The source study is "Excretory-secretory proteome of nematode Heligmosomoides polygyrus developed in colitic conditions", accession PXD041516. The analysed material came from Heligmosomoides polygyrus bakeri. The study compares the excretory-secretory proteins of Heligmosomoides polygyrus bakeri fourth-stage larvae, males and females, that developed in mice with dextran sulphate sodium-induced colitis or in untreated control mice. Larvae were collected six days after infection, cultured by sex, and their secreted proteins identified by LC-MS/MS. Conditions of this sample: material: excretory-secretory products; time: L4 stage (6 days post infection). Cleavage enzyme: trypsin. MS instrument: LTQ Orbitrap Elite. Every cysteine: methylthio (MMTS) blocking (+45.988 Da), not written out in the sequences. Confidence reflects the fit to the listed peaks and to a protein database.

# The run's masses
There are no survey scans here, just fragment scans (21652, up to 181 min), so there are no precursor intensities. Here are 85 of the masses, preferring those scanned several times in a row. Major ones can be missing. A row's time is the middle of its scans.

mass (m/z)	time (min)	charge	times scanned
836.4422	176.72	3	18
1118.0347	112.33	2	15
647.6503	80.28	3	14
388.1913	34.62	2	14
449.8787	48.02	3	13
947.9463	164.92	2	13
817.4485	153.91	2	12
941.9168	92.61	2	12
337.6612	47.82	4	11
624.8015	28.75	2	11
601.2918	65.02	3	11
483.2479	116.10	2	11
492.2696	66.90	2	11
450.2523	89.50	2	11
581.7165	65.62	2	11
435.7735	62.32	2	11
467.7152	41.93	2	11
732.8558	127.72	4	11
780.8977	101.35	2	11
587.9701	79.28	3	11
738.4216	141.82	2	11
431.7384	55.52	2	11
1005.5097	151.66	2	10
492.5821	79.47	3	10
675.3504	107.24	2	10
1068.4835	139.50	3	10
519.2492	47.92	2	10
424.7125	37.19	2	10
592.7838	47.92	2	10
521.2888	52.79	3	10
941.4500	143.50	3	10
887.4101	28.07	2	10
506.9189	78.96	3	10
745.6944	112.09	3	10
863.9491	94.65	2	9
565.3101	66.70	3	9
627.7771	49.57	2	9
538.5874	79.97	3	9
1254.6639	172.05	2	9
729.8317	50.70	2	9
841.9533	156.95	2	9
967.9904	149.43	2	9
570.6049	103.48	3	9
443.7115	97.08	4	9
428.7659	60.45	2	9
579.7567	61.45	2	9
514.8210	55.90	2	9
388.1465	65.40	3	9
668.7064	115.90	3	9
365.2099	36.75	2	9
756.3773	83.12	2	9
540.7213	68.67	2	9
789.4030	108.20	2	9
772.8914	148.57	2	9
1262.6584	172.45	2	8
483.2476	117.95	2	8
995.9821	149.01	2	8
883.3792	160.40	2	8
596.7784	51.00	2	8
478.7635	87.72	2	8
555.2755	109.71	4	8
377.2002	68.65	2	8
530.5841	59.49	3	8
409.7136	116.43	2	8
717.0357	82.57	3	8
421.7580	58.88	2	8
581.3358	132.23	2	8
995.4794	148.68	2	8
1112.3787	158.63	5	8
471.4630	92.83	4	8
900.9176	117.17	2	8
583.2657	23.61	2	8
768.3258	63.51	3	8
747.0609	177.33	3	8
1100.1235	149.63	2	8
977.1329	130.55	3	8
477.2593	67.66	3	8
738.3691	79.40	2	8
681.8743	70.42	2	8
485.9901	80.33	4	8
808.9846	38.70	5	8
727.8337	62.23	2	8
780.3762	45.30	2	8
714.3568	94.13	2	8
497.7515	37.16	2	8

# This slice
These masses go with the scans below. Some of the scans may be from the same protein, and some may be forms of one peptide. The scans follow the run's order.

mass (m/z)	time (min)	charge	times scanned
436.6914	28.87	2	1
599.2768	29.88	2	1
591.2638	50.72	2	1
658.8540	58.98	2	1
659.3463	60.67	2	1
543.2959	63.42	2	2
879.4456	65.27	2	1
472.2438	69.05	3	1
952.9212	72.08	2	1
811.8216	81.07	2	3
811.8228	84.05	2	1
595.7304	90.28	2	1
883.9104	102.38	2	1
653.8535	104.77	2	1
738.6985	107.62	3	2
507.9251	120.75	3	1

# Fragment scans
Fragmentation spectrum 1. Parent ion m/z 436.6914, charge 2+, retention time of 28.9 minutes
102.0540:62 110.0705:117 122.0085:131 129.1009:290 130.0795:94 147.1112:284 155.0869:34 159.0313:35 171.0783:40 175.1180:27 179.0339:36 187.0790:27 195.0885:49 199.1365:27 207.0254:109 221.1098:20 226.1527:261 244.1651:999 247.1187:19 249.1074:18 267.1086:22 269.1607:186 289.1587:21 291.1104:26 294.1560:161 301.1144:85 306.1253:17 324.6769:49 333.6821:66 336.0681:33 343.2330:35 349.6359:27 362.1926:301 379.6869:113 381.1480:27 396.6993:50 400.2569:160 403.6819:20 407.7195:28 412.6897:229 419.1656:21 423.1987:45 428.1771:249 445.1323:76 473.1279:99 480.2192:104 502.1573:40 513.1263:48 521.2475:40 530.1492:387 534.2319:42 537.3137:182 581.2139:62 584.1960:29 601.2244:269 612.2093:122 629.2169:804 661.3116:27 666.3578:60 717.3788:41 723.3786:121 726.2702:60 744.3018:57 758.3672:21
Peak annotations: 102.0540 is E immonium, 110.0705 is H immonium, 122.0085 is a1, 129.1009 is y1-H2O, 147.1112 is y1, 195.0885 is internal HG, 207.0254 is b2, 226.1527 is y2-H2O, 244.1651 is y2, 267.1086 is internal EH, 269.1607 is y5++, 294.1560 is internal HGV, 324.6769 is y6-H2O++, 333.6821 is y6++, 336.0681 is b3, 343.2330 is y3, 362.1926 is y7++, 400.2569 is y4, 423.1987 is internal EHGV, 428.1771 is parent-NH3++, 445.1323 is a4, 473.1279 is b4, 502.1573 is a5, 530.1492 is b5, 537.3137 is y5, 601.2244 is a6, 629.2169 is b6, 666.3578 is y6, 723.3786 is y7, 726.2702 is b7
Candidates:
1) CGEHGVPK | very high, 99%
Protein: CVNH domain-containing protein (HPBE_LOCUS6989, A0A3P7X8M9)

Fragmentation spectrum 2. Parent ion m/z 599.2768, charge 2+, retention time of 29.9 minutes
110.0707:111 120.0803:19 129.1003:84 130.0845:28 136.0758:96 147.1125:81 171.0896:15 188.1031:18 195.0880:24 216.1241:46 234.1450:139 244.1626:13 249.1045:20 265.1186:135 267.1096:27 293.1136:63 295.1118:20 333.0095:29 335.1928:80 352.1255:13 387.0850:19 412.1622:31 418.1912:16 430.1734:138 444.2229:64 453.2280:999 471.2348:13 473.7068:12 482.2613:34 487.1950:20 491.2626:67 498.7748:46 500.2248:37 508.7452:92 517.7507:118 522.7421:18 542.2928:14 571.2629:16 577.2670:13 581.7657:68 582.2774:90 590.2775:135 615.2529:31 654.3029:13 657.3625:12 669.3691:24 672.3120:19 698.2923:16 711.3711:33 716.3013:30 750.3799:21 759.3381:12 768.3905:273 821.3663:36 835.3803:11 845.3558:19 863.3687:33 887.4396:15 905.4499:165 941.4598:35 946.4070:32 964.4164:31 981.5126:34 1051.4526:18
Peak annotations: 110.0707 is H immonium, 120.0803 is F immonium, 130.0845 is y1-NH3, 136.0758 is Y immonium, 147.1125 is y1, 195.0880 is internal HG, 234.1450 is y2, 265.1186 is a2, 267.1096 is internal EH, 293.1136 is b2, 335.1928 is y3, 412.1622 is b3-H2O, 430.1734 is b3, 444.2229 is y8-H2O++, 453.2280 is y8++, 473.7068 is b8-H2O++, 482.2613 is y4, 487.1950 is b4, 508.7452 is y9-H2O++, 517.7507 is y9++, 590.2775 is parent-H2O++, 615.2529 is b5, 698.2923 is b6-H2O, 711.3711 is y6, 716.3013 is b6, 750.3799 is y7-H2O, 768.3905 is y7, 835.3803 is a7, 845.3558 is b7-H2O, 863.3687 is b7, 887.4396 is y8-H2O, 905.4499 is y8, 946.4070 is b8-H2O, 964.4164 is b8, 1051.4526 is b9
Candidates:
1) YEHGQTFTSK | high, 90%
Protein: Glycoprotein (HPBE_LOCUS22232, A0A183GI03)

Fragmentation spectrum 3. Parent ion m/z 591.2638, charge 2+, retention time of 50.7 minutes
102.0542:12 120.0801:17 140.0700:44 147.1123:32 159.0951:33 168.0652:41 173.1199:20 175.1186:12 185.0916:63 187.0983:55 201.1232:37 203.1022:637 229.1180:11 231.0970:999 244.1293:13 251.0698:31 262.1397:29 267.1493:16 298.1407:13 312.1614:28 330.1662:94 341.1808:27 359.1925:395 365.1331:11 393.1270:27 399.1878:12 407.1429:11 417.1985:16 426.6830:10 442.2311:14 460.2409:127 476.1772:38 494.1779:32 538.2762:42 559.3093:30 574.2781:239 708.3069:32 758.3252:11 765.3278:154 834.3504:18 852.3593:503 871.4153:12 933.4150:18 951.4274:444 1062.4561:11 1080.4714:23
Peak annotations: 102.0542 is E immonium, 147.1123 is y1, 201.1232 is internal VT, 203.1022 is a2, 229.1180 is internal EV, 231.0970 is b2, 244.1293 is y2-H2O, 262.1397 is y2, 330.1662 is b3, 341.1808 is y3-H2O, 359.1925 is y3, 393.1270 is internal VSGC, 399.1878 is b4-H2O, 407.1429 is internal GCVT, 417.1985 is b4, 426.6830 is y8++, 442.2311 is y4-H2O, 460.2409 is y4, 559.3093 is y5, 708.3069 is y6, 765.3278 is y7, 834.3504 is y8-H2O, 852.3593 is y8, 933.4150 is y9-H2O, 951.4274 is y9, 1062.4561 is y10-H2O, 1080.4714 is y10
Candidates:
1) TEVSGCVTPDK | very high, 99%
Protein: CVNH domain-containing protein (HPBE_LOCUS6989, A0A3P7X8M9)

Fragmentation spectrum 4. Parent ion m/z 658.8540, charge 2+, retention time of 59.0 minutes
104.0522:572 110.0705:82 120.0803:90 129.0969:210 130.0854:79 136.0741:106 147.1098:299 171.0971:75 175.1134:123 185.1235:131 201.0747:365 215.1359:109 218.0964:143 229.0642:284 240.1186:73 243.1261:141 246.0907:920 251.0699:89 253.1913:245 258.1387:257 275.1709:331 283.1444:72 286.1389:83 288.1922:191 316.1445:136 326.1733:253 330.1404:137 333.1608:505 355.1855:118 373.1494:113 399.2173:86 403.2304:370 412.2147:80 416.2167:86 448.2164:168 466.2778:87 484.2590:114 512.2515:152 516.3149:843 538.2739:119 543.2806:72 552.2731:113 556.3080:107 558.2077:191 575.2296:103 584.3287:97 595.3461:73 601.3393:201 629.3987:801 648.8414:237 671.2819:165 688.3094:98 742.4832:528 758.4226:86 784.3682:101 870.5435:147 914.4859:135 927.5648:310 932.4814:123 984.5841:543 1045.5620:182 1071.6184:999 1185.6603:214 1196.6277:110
Peak annotations: 104.0522 is M immonium, 130.0854 is y1-NH3, 218.0964 is a2, 229.0642 is b2-NH3, 246.0907 is b2, 275.1709 is y2, 330.1404 is internal SGGQ, 403.2304 is y3, 516.3149 is y4, 575.2296 is b6, 584.3287 is y11-H2O++, 629.3987 is y5, 671.2819 is b7-NH3, 688.3094 is b7, 742.4832 is y6, 784.3682 is b8-NH3, 870.5435 is y7, 914.4859 is b9, 927.5648 is y8, 984.5841 is y9, 1071.6184 is y10, 1185.6603 is y11
Candidates:
1) MNSGGQIILQQK | very high, 99%
Protein: CVNH domain-containing protein (HPBE_LOCUS6989, A0A3P7X8M9)

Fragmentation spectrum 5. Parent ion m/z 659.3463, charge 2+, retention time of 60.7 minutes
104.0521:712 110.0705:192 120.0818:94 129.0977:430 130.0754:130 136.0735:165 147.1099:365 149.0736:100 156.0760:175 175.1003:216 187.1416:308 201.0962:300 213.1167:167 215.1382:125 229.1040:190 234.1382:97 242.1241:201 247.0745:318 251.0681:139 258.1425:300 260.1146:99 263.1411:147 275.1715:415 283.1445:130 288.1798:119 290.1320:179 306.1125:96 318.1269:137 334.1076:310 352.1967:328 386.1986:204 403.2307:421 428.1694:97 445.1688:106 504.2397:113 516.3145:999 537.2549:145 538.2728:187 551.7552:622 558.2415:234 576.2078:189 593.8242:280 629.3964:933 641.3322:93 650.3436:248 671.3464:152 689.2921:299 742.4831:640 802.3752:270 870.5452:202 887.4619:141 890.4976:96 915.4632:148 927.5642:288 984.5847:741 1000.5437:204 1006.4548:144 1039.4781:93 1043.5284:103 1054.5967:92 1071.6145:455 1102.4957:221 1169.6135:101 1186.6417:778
Compared with scan 4, this peptide measures about 0.98 Da heavier. The peaks in common include that scan's y3, y4, y5, y6, y7, y8, y9 and y10. Shifted by that mass: scan 4's b2 to 247.0745, b6 to 576.2078, b7 to 689.2921, b9 to 915.4632, y11 to 1186.6417.
Peak annotations: 104.0521 is M immonium, 247.0745 is b2, 258.1425 is y2-NH3, 275.1715 is y2, 306.1125 is a3, 334.1076 is b3, 386.1986 is y3-NH3, 403.2307 is y3, 516.3145 is y4, 576.2078 is b6, 593.8242 is y11++, 629.3964 is y5, 650.3436 is parent-H2O++, 689.2921 is b7, 742.4831 is y6, 802.3752 is b8, 870.5452 is y7, 887.4619 is a9, 915.4632 is b9, 927.5642 is y8, 984.5847 is y9, 1043.5284 is b10, 1054.5967 is y10-NH3, 1071.6145 is y10, 1169.6135 is y11-NH3, 1186.6417 is y11
Candidates:
1) MN(deam)SGGQIILQQK | very high, 99%
Protein: CVNH domain-containing protein (HPBE_LOCUS6989, A0A3P7X8M9)

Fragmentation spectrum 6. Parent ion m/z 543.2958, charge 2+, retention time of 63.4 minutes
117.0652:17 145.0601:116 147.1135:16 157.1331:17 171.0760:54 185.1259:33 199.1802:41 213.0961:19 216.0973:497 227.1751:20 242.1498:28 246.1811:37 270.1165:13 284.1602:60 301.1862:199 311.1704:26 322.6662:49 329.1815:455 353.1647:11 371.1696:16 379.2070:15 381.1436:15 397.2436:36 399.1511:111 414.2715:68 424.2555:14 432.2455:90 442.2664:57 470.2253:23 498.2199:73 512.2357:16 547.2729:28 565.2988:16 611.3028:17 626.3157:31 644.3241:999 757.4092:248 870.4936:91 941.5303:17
Peak annotations: 117.0652 is a2, 145.0601 is b2, 147.1135 is y1, 199.1802 is internal LI-CO, 216.0973 is b3, 227.1751 is internal LI, 242.1498 is internal GAL, 246.1811 is y2, 301.1862 is a4, 311.1704 is b4-H2O, 322.6662 is y6++, 329.1815 is b4, 379.2070 is y7++, 399.1511 is internal PDGE, 414.2715 is a5, 424.2555 is b5-H2O, 432.2455 is y4, 442.2664 is b5, 498.2199 is internal PDGEV, 547.2729 is y5, 626.3157 is y6-H2O, 644.3241 is y6, 757.4092 is y7, 870.4936 is y8, 941.5303 is y9
Candidates:
1) SGALIPDGEVK | very high, 99%
Protein: CVNH domain-containing protein (HPBE_LOCUS6989, A0A3P7X8M9)

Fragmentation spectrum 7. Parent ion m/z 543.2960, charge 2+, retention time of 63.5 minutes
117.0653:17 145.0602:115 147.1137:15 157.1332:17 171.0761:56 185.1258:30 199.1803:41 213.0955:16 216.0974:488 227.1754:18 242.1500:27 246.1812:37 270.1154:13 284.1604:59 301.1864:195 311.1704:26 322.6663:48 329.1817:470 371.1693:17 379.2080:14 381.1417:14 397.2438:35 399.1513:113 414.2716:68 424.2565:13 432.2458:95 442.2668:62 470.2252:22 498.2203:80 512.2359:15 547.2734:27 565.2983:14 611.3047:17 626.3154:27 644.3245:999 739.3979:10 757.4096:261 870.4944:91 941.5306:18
The same precursor as scan 6 and at about the same time. Shared peaks include scan 6's y4, y5, y6, y6++, y7, y7++, y8 and y9.
Peak annotations: 117.0653 is a2, 145.0602 is b2, 147.1137 is y1, 199.1803 is internal LI-CO, 216.0974 is b3, 227.1754 is internal LI, 242.1500 is internal GAL, 246.1812 is y2, 301.1864 is a4, 311.1704 is b4-H2O, 322.6663 is y6++, 329.1817 is b4, 379.2080 is y7++, 399.1513 is internal PDGE, 414.2716 is a5, 424.2565 is b5-H2O, 432.2458 is y4, 442.2668 is b5, 498.2203 is internal PDGEV, 547.2734 is y5, 626.3154 is y6-H2O, 644.3245 is y6, 739.3979 is y7-H2O, 757.4096 is y7, 870.4944 is y8, 941.5306 is y9
Candidates:
1) SGALIPDGEVK | very high, 99%
Protein: CVNH domain-containing protein (HPBE_LOCUS6989, A0A3P7X8M9)

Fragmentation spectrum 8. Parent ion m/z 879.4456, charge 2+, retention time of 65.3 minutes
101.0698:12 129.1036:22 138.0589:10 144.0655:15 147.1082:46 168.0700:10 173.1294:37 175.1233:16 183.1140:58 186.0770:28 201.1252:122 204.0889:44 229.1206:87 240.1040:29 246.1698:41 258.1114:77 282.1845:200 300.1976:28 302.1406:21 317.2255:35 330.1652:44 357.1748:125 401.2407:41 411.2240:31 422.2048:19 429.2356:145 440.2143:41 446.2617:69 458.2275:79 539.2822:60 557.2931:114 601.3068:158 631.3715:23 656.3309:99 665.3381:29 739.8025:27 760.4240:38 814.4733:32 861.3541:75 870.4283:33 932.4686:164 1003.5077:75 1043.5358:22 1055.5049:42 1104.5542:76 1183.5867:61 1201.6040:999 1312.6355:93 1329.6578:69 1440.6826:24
Peak annotations: 101.0698 is Q immonium, 129.1036 is y1-H2O, 173.1294 is a2, 183.1140 is b2-H2O, 201.1252 is b2, 229.1206 is internal VE, 282.1845 is b3-H2O, 300.1976 is b3, 330.1652 is internal TVE, 357.1748 is internal VEQ, 401.2407 is a4, 411.2240 is b4-H2O, 429.2356 is b4, 458.2275 is y9-NH3++, 539.2822 is b5-H2O, 557.2931 is b5, 601.3068 is y12++, 631.3715 is y6, 656.3309 is y13-H2O++, 665.3381 is y13++, 760.4240 is y7, 932.4686 is y9, 1003.5077 is y10, 1104.5542 is y11, 1183.5867 is y12-H2O, 1201.6040 is y12, 1312.6355 is y13-NH3, 1329.6578 is y13, 1440.6826 is y14-H2O
Candidates:
1) VTVEQPTAGDENSLAVK | very high, 99%
Protein: Ubiquitin-like domain-containing protein (HPBE_LOCUS23452, A0A183GL83)

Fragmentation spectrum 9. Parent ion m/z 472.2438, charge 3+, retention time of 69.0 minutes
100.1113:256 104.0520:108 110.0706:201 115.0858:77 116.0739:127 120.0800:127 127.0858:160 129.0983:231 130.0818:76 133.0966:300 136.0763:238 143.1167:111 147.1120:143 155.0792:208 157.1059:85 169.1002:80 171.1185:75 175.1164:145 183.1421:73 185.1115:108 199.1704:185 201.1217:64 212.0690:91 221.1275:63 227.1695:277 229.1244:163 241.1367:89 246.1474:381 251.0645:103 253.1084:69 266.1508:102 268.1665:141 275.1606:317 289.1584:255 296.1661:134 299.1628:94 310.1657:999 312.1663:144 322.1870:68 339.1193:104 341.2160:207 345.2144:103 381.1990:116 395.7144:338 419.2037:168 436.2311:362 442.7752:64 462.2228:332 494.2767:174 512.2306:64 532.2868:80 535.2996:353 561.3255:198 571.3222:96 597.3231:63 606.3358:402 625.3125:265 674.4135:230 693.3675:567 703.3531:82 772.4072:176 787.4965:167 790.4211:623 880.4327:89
Peak annotations: 104.0520 is M immonium, 110.0706 is H immonium, 120.0800 is F immonium, 175.1164 is y1, 322.1870 is y2, 395.7144 is y7++, 419.2037 is y3-NH3, 436.2311 is y3, 494.2767 is b4, 535.2996 is y4, 606.3358 is y5, 625.3125 is b5, 693.3675 is y6, 772.4072 is y7-H2O, 790.4211 is y7, 880.4327 is b8
Candidates:
1) KHDIMPSAVNFR | high, 90%
Protein: PNP_UDP_1 domain-containing protein (HPBE_LOCUS27008, A0A183GWD9)

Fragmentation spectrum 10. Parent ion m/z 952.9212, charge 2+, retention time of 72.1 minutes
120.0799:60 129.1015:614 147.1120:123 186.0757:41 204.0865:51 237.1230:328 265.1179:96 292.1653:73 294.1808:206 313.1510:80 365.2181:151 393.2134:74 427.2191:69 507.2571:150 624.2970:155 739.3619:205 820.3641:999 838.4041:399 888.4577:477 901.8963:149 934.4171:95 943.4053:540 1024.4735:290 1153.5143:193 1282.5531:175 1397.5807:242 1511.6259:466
Peak annotations: 120.0799 is F immonium, 129.1015 is y1-H2O, 147.1120 is y1, 237.1230 is a2, 265.1179 is b2, 292.1653 is internal YK, 294.1808 is y2, 365.2181 is y3, 393.2134 is b3, 507.2571 is b4, 820.3641 is y13++, 901.8963 is y14++, 943.4053 is parent-H2O++, 1024.4735 is y8, 1153.5143 is y9, 1282.5531 is y10, 1397.5807 is y11, 1511.6259 is y12
Candidates:
1) TYKNDEEWTENEAFK as its M+1 isotope | very high, 99%
Protein: CVNH domain-containing protein (HPBE_LOCUS6989, A0A3P7X8M9)

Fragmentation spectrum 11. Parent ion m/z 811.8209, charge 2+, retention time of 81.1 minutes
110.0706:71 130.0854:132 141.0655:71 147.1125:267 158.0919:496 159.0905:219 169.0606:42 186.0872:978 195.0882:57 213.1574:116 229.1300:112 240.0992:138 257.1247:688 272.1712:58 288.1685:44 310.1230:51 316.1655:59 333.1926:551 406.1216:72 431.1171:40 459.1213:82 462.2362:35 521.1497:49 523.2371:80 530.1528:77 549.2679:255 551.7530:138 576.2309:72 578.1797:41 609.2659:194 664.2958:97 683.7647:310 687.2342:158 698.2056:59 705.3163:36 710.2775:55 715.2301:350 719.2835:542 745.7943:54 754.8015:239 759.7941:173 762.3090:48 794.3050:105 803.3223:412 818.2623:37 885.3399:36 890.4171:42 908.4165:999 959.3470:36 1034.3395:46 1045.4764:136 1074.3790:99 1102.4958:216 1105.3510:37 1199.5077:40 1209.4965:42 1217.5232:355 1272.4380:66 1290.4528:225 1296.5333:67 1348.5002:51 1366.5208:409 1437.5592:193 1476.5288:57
Peak annotations: 110.0706 is H immonium, 130.0854 is y1-NH3, 147.1125 is y1, 158.0919 is a2, 159.0905 is W immonium, 169.0606 is b2-NH3, 186.0872 is b2, 195.0882 is internal GH, 229.1300 is a3, 240.0992 is b3-NH3, 257.1247 is b3, 316.1655 is y2-NH3, 333.1926 is y2, 406.1216 is b4, 462.2362 is y3, 521.1497 is b5, 523.2371 is y8++, 549.2679 is y4, 551.7530 is y9++, 576.2309 is internal PFDSE, 609.2659 is y10++, 664.2958 is y5, 683.7647 is y11++, 687.2342 is a7, 698.2056 is b7-NH3, 710.2775 is y12-H2O++, 715.2301 is b7, 719.2835 is y12++, 745.7943 is y13-H2O++, 754.8015 is y13++, 762.3090 is internal PFDSEW, 908.4165 is y7, 959.3470 is b9, 1045.4764 is y8, 1074.3790 is b10, 1102.4958 is y9, 1199.5077 is y10-H2O, 1217.5232 is y10, 1272.4380 is b12-H2O, 1290.4528 is b12, 1348.5002 is y11-H2O, 1366.5208 is y11, 1437.5592 is y12, 1476.5288 is b13
Candidates:
1) NAACN(deam)GHPFDSEWK | very high, 99%
Protein: CVNH domain-containing protein (HPBE_LOCUS6989, A0A3P7X8M9)

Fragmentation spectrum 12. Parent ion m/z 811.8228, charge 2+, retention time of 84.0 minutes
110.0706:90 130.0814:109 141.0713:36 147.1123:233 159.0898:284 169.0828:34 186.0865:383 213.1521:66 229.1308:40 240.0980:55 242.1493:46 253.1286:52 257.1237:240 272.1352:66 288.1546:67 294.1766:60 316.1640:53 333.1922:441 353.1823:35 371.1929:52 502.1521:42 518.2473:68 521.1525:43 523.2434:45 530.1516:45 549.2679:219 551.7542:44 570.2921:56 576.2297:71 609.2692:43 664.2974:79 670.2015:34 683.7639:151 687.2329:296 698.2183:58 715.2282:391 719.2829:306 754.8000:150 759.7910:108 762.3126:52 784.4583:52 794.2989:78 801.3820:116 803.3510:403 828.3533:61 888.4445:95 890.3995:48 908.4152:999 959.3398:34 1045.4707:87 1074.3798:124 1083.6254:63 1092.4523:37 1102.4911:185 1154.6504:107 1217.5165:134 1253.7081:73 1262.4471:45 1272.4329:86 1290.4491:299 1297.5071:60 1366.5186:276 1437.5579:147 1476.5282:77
The same precursor as scan 11, but 3 min later. Recurring here: scan 11's y9++, y10, y10++, y11, y11++, y12, y12++ and y13++.
Peak annotations: 110.0706 is H immonium, 147.1123 is y1, 159.0898 is W immonium, 186.0865 is b2, 229.1308 is a3, 240.0980 is b3-NH3, 257.1237 is b3, 316.1640 is y2-NH3, 333.1922 is y2, 521.1525 is b5, 523.2434 is y8++, 549.2679 is y4, 551.7542 is y9++, 576.2297 is internal PFDSE, 609.2692 is y10++, 664.2974 is y5, 683.7639 is y11++, 687.2329 is a7, 715.2282 is b7, 719.2829 is y12++, 754.8000 is y13++, 762.3126 is internal PFDSEW, 890.3995 is y7-H2O, 908.4152 is y7, 959.3398 is b9, 1045.4707 is y8, 1074.3798 is b10, 1102.4911 is y9, 1217.5165 is y10, 1272.4329 is b12-H2O, 1290.4491 is b12, 1366.5186 is y11, 1437.5579 is y12, 1476.5282 is b13
Candidates:
1) NAACN(deam)GHPFDSEWK | very high, 99%
Protein: CVNH domain-containing protein (HPBE_LOCUS6989, A0A3P7X8M9)

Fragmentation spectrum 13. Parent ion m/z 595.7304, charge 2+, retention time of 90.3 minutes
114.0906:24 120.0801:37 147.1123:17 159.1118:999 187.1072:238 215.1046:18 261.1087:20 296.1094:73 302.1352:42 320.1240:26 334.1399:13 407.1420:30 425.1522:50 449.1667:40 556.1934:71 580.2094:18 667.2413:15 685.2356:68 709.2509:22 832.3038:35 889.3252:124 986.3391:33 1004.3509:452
Peak annotations: 120.0801 is F immonium, 147.1123 is y1, 159.1118 is a2, 187.1072 is b2, 215.1046 is internal VD, 296.1094 is y2, 302.1352 is b3, 320.1240 is internal DGF, 334.1399 is internal GFE, 407.1420 is y3-H2O, 425.1522 is y3, 449.1667 is internal DGFE, 556.1934 is y4, 685.2356 is y5, 832.3038 is y6, 889.3252 is y7, 986.3391 is y8-H2O, 1004.3509 is y8
Candidates:
1) SVDGFEMECK | very high, 99%
Protein: CVNH domain-containing protein (HPBE_LOCUS6989, A0A3P7X8M9)

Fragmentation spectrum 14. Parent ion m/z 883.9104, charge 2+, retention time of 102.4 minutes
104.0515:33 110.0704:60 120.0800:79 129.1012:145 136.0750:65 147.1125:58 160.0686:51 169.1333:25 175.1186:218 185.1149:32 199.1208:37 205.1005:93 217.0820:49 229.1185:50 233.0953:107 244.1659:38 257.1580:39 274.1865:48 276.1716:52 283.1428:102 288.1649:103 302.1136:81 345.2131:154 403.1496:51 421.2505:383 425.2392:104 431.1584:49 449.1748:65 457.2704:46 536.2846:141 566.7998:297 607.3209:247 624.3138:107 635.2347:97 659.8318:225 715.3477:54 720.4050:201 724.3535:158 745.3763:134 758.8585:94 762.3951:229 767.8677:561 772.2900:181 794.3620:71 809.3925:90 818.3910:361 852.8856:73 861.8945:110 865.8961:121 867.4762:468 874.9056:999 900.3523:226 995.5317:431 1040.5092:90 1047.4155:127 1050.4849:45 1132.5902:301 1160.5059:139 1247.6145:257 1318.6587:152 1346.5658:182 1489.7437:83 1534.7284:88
Peak annotations: 104.0515 is M immonium, 110.0704 is H immonium, 120.0800 is F immonium, 175.1186 is y1, 205.1005 is a2, 217.0820 is internal SE, 233.0953 is b2, 257.1580 is y2-NH3, 274.1865 is y2, 302.1136 is b3-H2O, 403.1496 is internal SEAD, 425.2392 is y7-H2O++, 431.1584 is b4-H2O, 449.1748 is b4, 536.2846 is y4, 566.7998 is y9++, 607.3209 is y5, 624.3138 is y10++, 635.2347 is b6, 659.8318 is y11++, 715.3477 is y12-H2O++, 720.4050 is y6, 724.3535 is y12++, 758.8585 is y13-H2O++, 767.8677 is y13++, 772.2900 is b7, 809.3925 is y14-H2O++, 818.3910 is y14++, 867.4762 is y7, 874.9056 is parent-H2O++, 900.3523 is b8, 995.5317 is y8, 1047.4155 is b9, 1132.5902 is y9, 1160.5059 is b10, 1247.6145 is y10, 1318.6587 is y11, 1346.5658 is b12, 1534.7284 is y13
Candidates:
1) MTSEADHQFLADFVR | very high, 99%
Protein: Lysosomal Pro-X carboxypeptidase (HPBE_LOCUS470, A0A3P7WN17)

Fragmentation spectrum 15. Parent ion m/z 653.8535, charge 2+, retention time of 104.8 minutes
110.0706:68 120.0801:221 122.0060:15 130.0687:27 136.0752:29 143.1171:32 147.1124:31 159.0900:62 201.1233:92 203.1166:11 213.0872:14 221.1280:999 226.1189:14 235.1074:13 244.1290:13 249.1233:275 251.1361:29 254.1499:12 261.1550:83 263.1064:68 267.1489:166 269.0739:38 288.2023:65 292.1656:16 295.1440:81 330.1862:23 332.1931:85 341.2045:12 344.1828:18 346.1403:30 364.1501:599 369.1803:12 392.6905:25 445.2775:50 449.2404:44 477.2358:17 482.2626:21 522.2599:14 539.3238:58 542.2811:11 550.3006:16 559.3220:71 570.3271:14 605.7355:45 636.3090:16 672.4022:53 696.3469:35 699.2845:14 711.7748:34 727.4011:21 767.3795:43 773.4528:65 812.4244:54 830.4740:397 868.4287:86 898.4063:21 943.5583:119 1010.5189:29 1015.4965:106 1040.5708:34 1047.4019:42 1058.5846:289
Peak annotations: 120.0801 is F immonium, 147.1124 is y1, 201.1233 is y2-NH3, 221.1280 is a2, 249.1233 is b2, 332.1931 is y3, 346.1403 is b3-H2O, 364.1501 is b3, 445.2775 is y4, 449.2404 is a4, 477.2358 is b4, 559.3220 is y5, 672.4022 is y6, 773.4528 is y7, 830.4740 is y8, 943.5583 is y9, 1040.5708 is y10-H2O, 1058.5846 is y10
Candidates:
1) TFDIGTLNLNAK | moderate, 75%

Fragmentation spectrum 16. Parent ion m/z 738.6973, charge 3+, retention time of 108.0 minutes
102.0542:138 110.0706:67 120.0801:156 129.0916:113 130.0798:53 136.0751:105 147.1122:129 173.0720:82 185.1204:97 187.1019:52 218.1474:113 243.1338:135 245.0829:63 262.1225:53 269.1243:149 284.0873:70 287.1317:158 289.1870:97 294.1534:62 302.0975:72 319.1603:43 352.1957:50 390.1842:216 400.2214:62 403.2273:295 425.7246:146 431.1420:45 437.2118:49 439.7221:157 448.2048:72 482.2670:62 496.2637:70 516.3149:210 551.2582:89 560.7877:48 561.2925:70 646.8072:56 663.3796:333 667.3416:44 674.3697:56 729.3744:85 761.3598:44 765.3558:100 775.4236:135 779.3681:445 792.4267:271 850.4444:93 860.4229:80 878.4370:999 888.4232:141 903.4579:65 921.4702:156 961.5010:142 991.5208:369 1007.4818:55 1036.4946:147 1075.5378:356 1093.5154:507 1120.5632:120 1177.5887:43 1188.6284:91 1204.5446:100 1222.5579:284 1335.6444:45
Peak annotations: nothing assigned
Candidates: no peptide assigned

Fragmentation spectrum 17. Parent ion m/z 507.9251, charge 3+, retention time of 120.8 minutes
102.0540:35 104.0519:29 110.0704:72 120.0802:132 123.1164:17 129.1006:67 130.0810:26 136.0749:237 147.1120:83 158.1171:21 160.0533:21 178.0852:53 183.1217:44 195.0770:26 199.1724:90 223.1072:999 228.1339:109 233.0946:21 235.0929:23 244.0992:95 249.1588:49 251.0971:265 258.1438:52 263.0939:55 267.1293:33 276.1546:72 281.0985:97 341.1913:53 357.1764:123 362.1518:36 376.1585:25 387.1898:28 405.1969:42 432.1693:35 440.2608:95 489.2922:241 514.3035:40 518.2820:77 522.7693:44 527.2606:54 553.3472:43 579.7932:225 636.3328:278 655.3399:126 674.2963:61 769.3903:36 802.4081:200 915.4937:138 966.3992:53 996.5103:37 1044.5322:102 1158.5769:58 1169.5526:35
Peak annotations: 102.0540 is E immonium, 110.0704 is H immonium, 120.0802 is F immonium, 129.1006 is y1-H2O, 136.0749 is Y immonium, 147.1120 is y1, 223.1072 is a2, 228.1339 is internal LN, 233.0946 is b2-H2O, 258.1438 is y2-H2O, 276.1546 is y2, 357.1764 is internal LNE, 387.1898 is y3-H2O, 405.1969 is y3, 518.2820 is y4, 522.7693 is y8++, 527.2606 is internal ELFH, 579.7932 is y9++, 636.3328 is y10++, 655.3399 is y5, 802.4081 is y6, 915.4937 is y7, 1044.5322 is y8, 1158.5769 is y9
Candidates:
1) SYLNELFHLEEK | very high, 99%
Protein: Lysosomal Pro-X carboxypeptidase (HPBE_LOCUS470, A0A3P7WN17)

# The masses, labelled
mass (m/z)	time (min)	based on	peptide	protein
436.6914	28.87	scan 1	CGEHGVPK	CVNH domain-containing protein (A0A3P7X8M9)
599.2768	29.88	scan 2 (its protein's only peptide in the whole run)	YEHGQTFTSK	Glycoprotein (A0A183GI03) (rests on one peptide)
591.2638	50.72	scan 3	TEVSGCVTPDK	CVNH domain-containing protein (A0A3P7X8M9)
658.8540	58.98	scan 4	MNSGGQIILQQK	CVNH domain-containing protein (A0A3P7X8M9)
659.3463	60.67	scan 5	MN(deam)SGGQIILQQK	CVNH domain-containing protein (A0A3P7X8M9)
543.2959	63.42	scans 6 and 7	SGALIPDGEVK	CVNH domain-containing protein (A0A3P7X8M9)
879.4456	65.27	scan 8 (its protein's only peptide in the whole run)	VTVEQPTAGDENSLAVK	Ubiquitin-like domain-containing protein (A0A183GL83) (rests on one peptide)
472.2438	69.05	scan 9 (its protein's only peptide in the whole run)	KHDIMPSAVNFR	PNP_UDP_1 domain-containing protein (A0A183GWD9) (rests on one peptide)
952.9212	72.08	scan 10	TYKNDEEWTENEAFK as its M+1 isotope	CVNH domain-containing protein (A0A3P7X8M9)
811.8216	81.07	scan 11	NAACN(deam)GHPFDSEWK	CVNH domain-containing protein (A0A3P7X8M9)
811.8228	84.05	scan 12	NAACN(deam)GHPFDSEWK	CVNH domain-containing protein (A0A3P7X8M9)
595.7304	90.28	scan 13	SVDGFEMECK	CVNH domain-containing protein (A0A3P7X8M9)
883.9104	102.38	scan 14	MTSEADHQFLADFVR	Lysosomal Pro-X carboxypeptidase (A0A3P7WN17)
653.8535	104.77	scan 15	TFDIGTLNLNAK (uncertain)	-
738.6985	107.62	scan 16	unknown	-
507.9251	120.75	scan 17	SYLNELFHLEEK	Lysosomal Pro-X carboxypeptidase (A0A3P7WN17)

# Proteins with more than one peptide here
- Scans 1, 3, 4, 5, 6, 7, 10, 11, 12 and 13: 7 peptides of CVNH domain-containing protein (HPBE_LOCUS6989, A0A3P7X8M9). These scans cover residues 22-36, 49-59, 78-89, 93-106, 114-121 and 129-149 of its 184 residues.
- Scans 14 and 17: 2 peptides of Lysosomal Pro-X carboxypeptidase (HPBE_LOCUS470, A0A3P7WN17). These scans cover residues 249-260 and 263-277 of its 500 residues.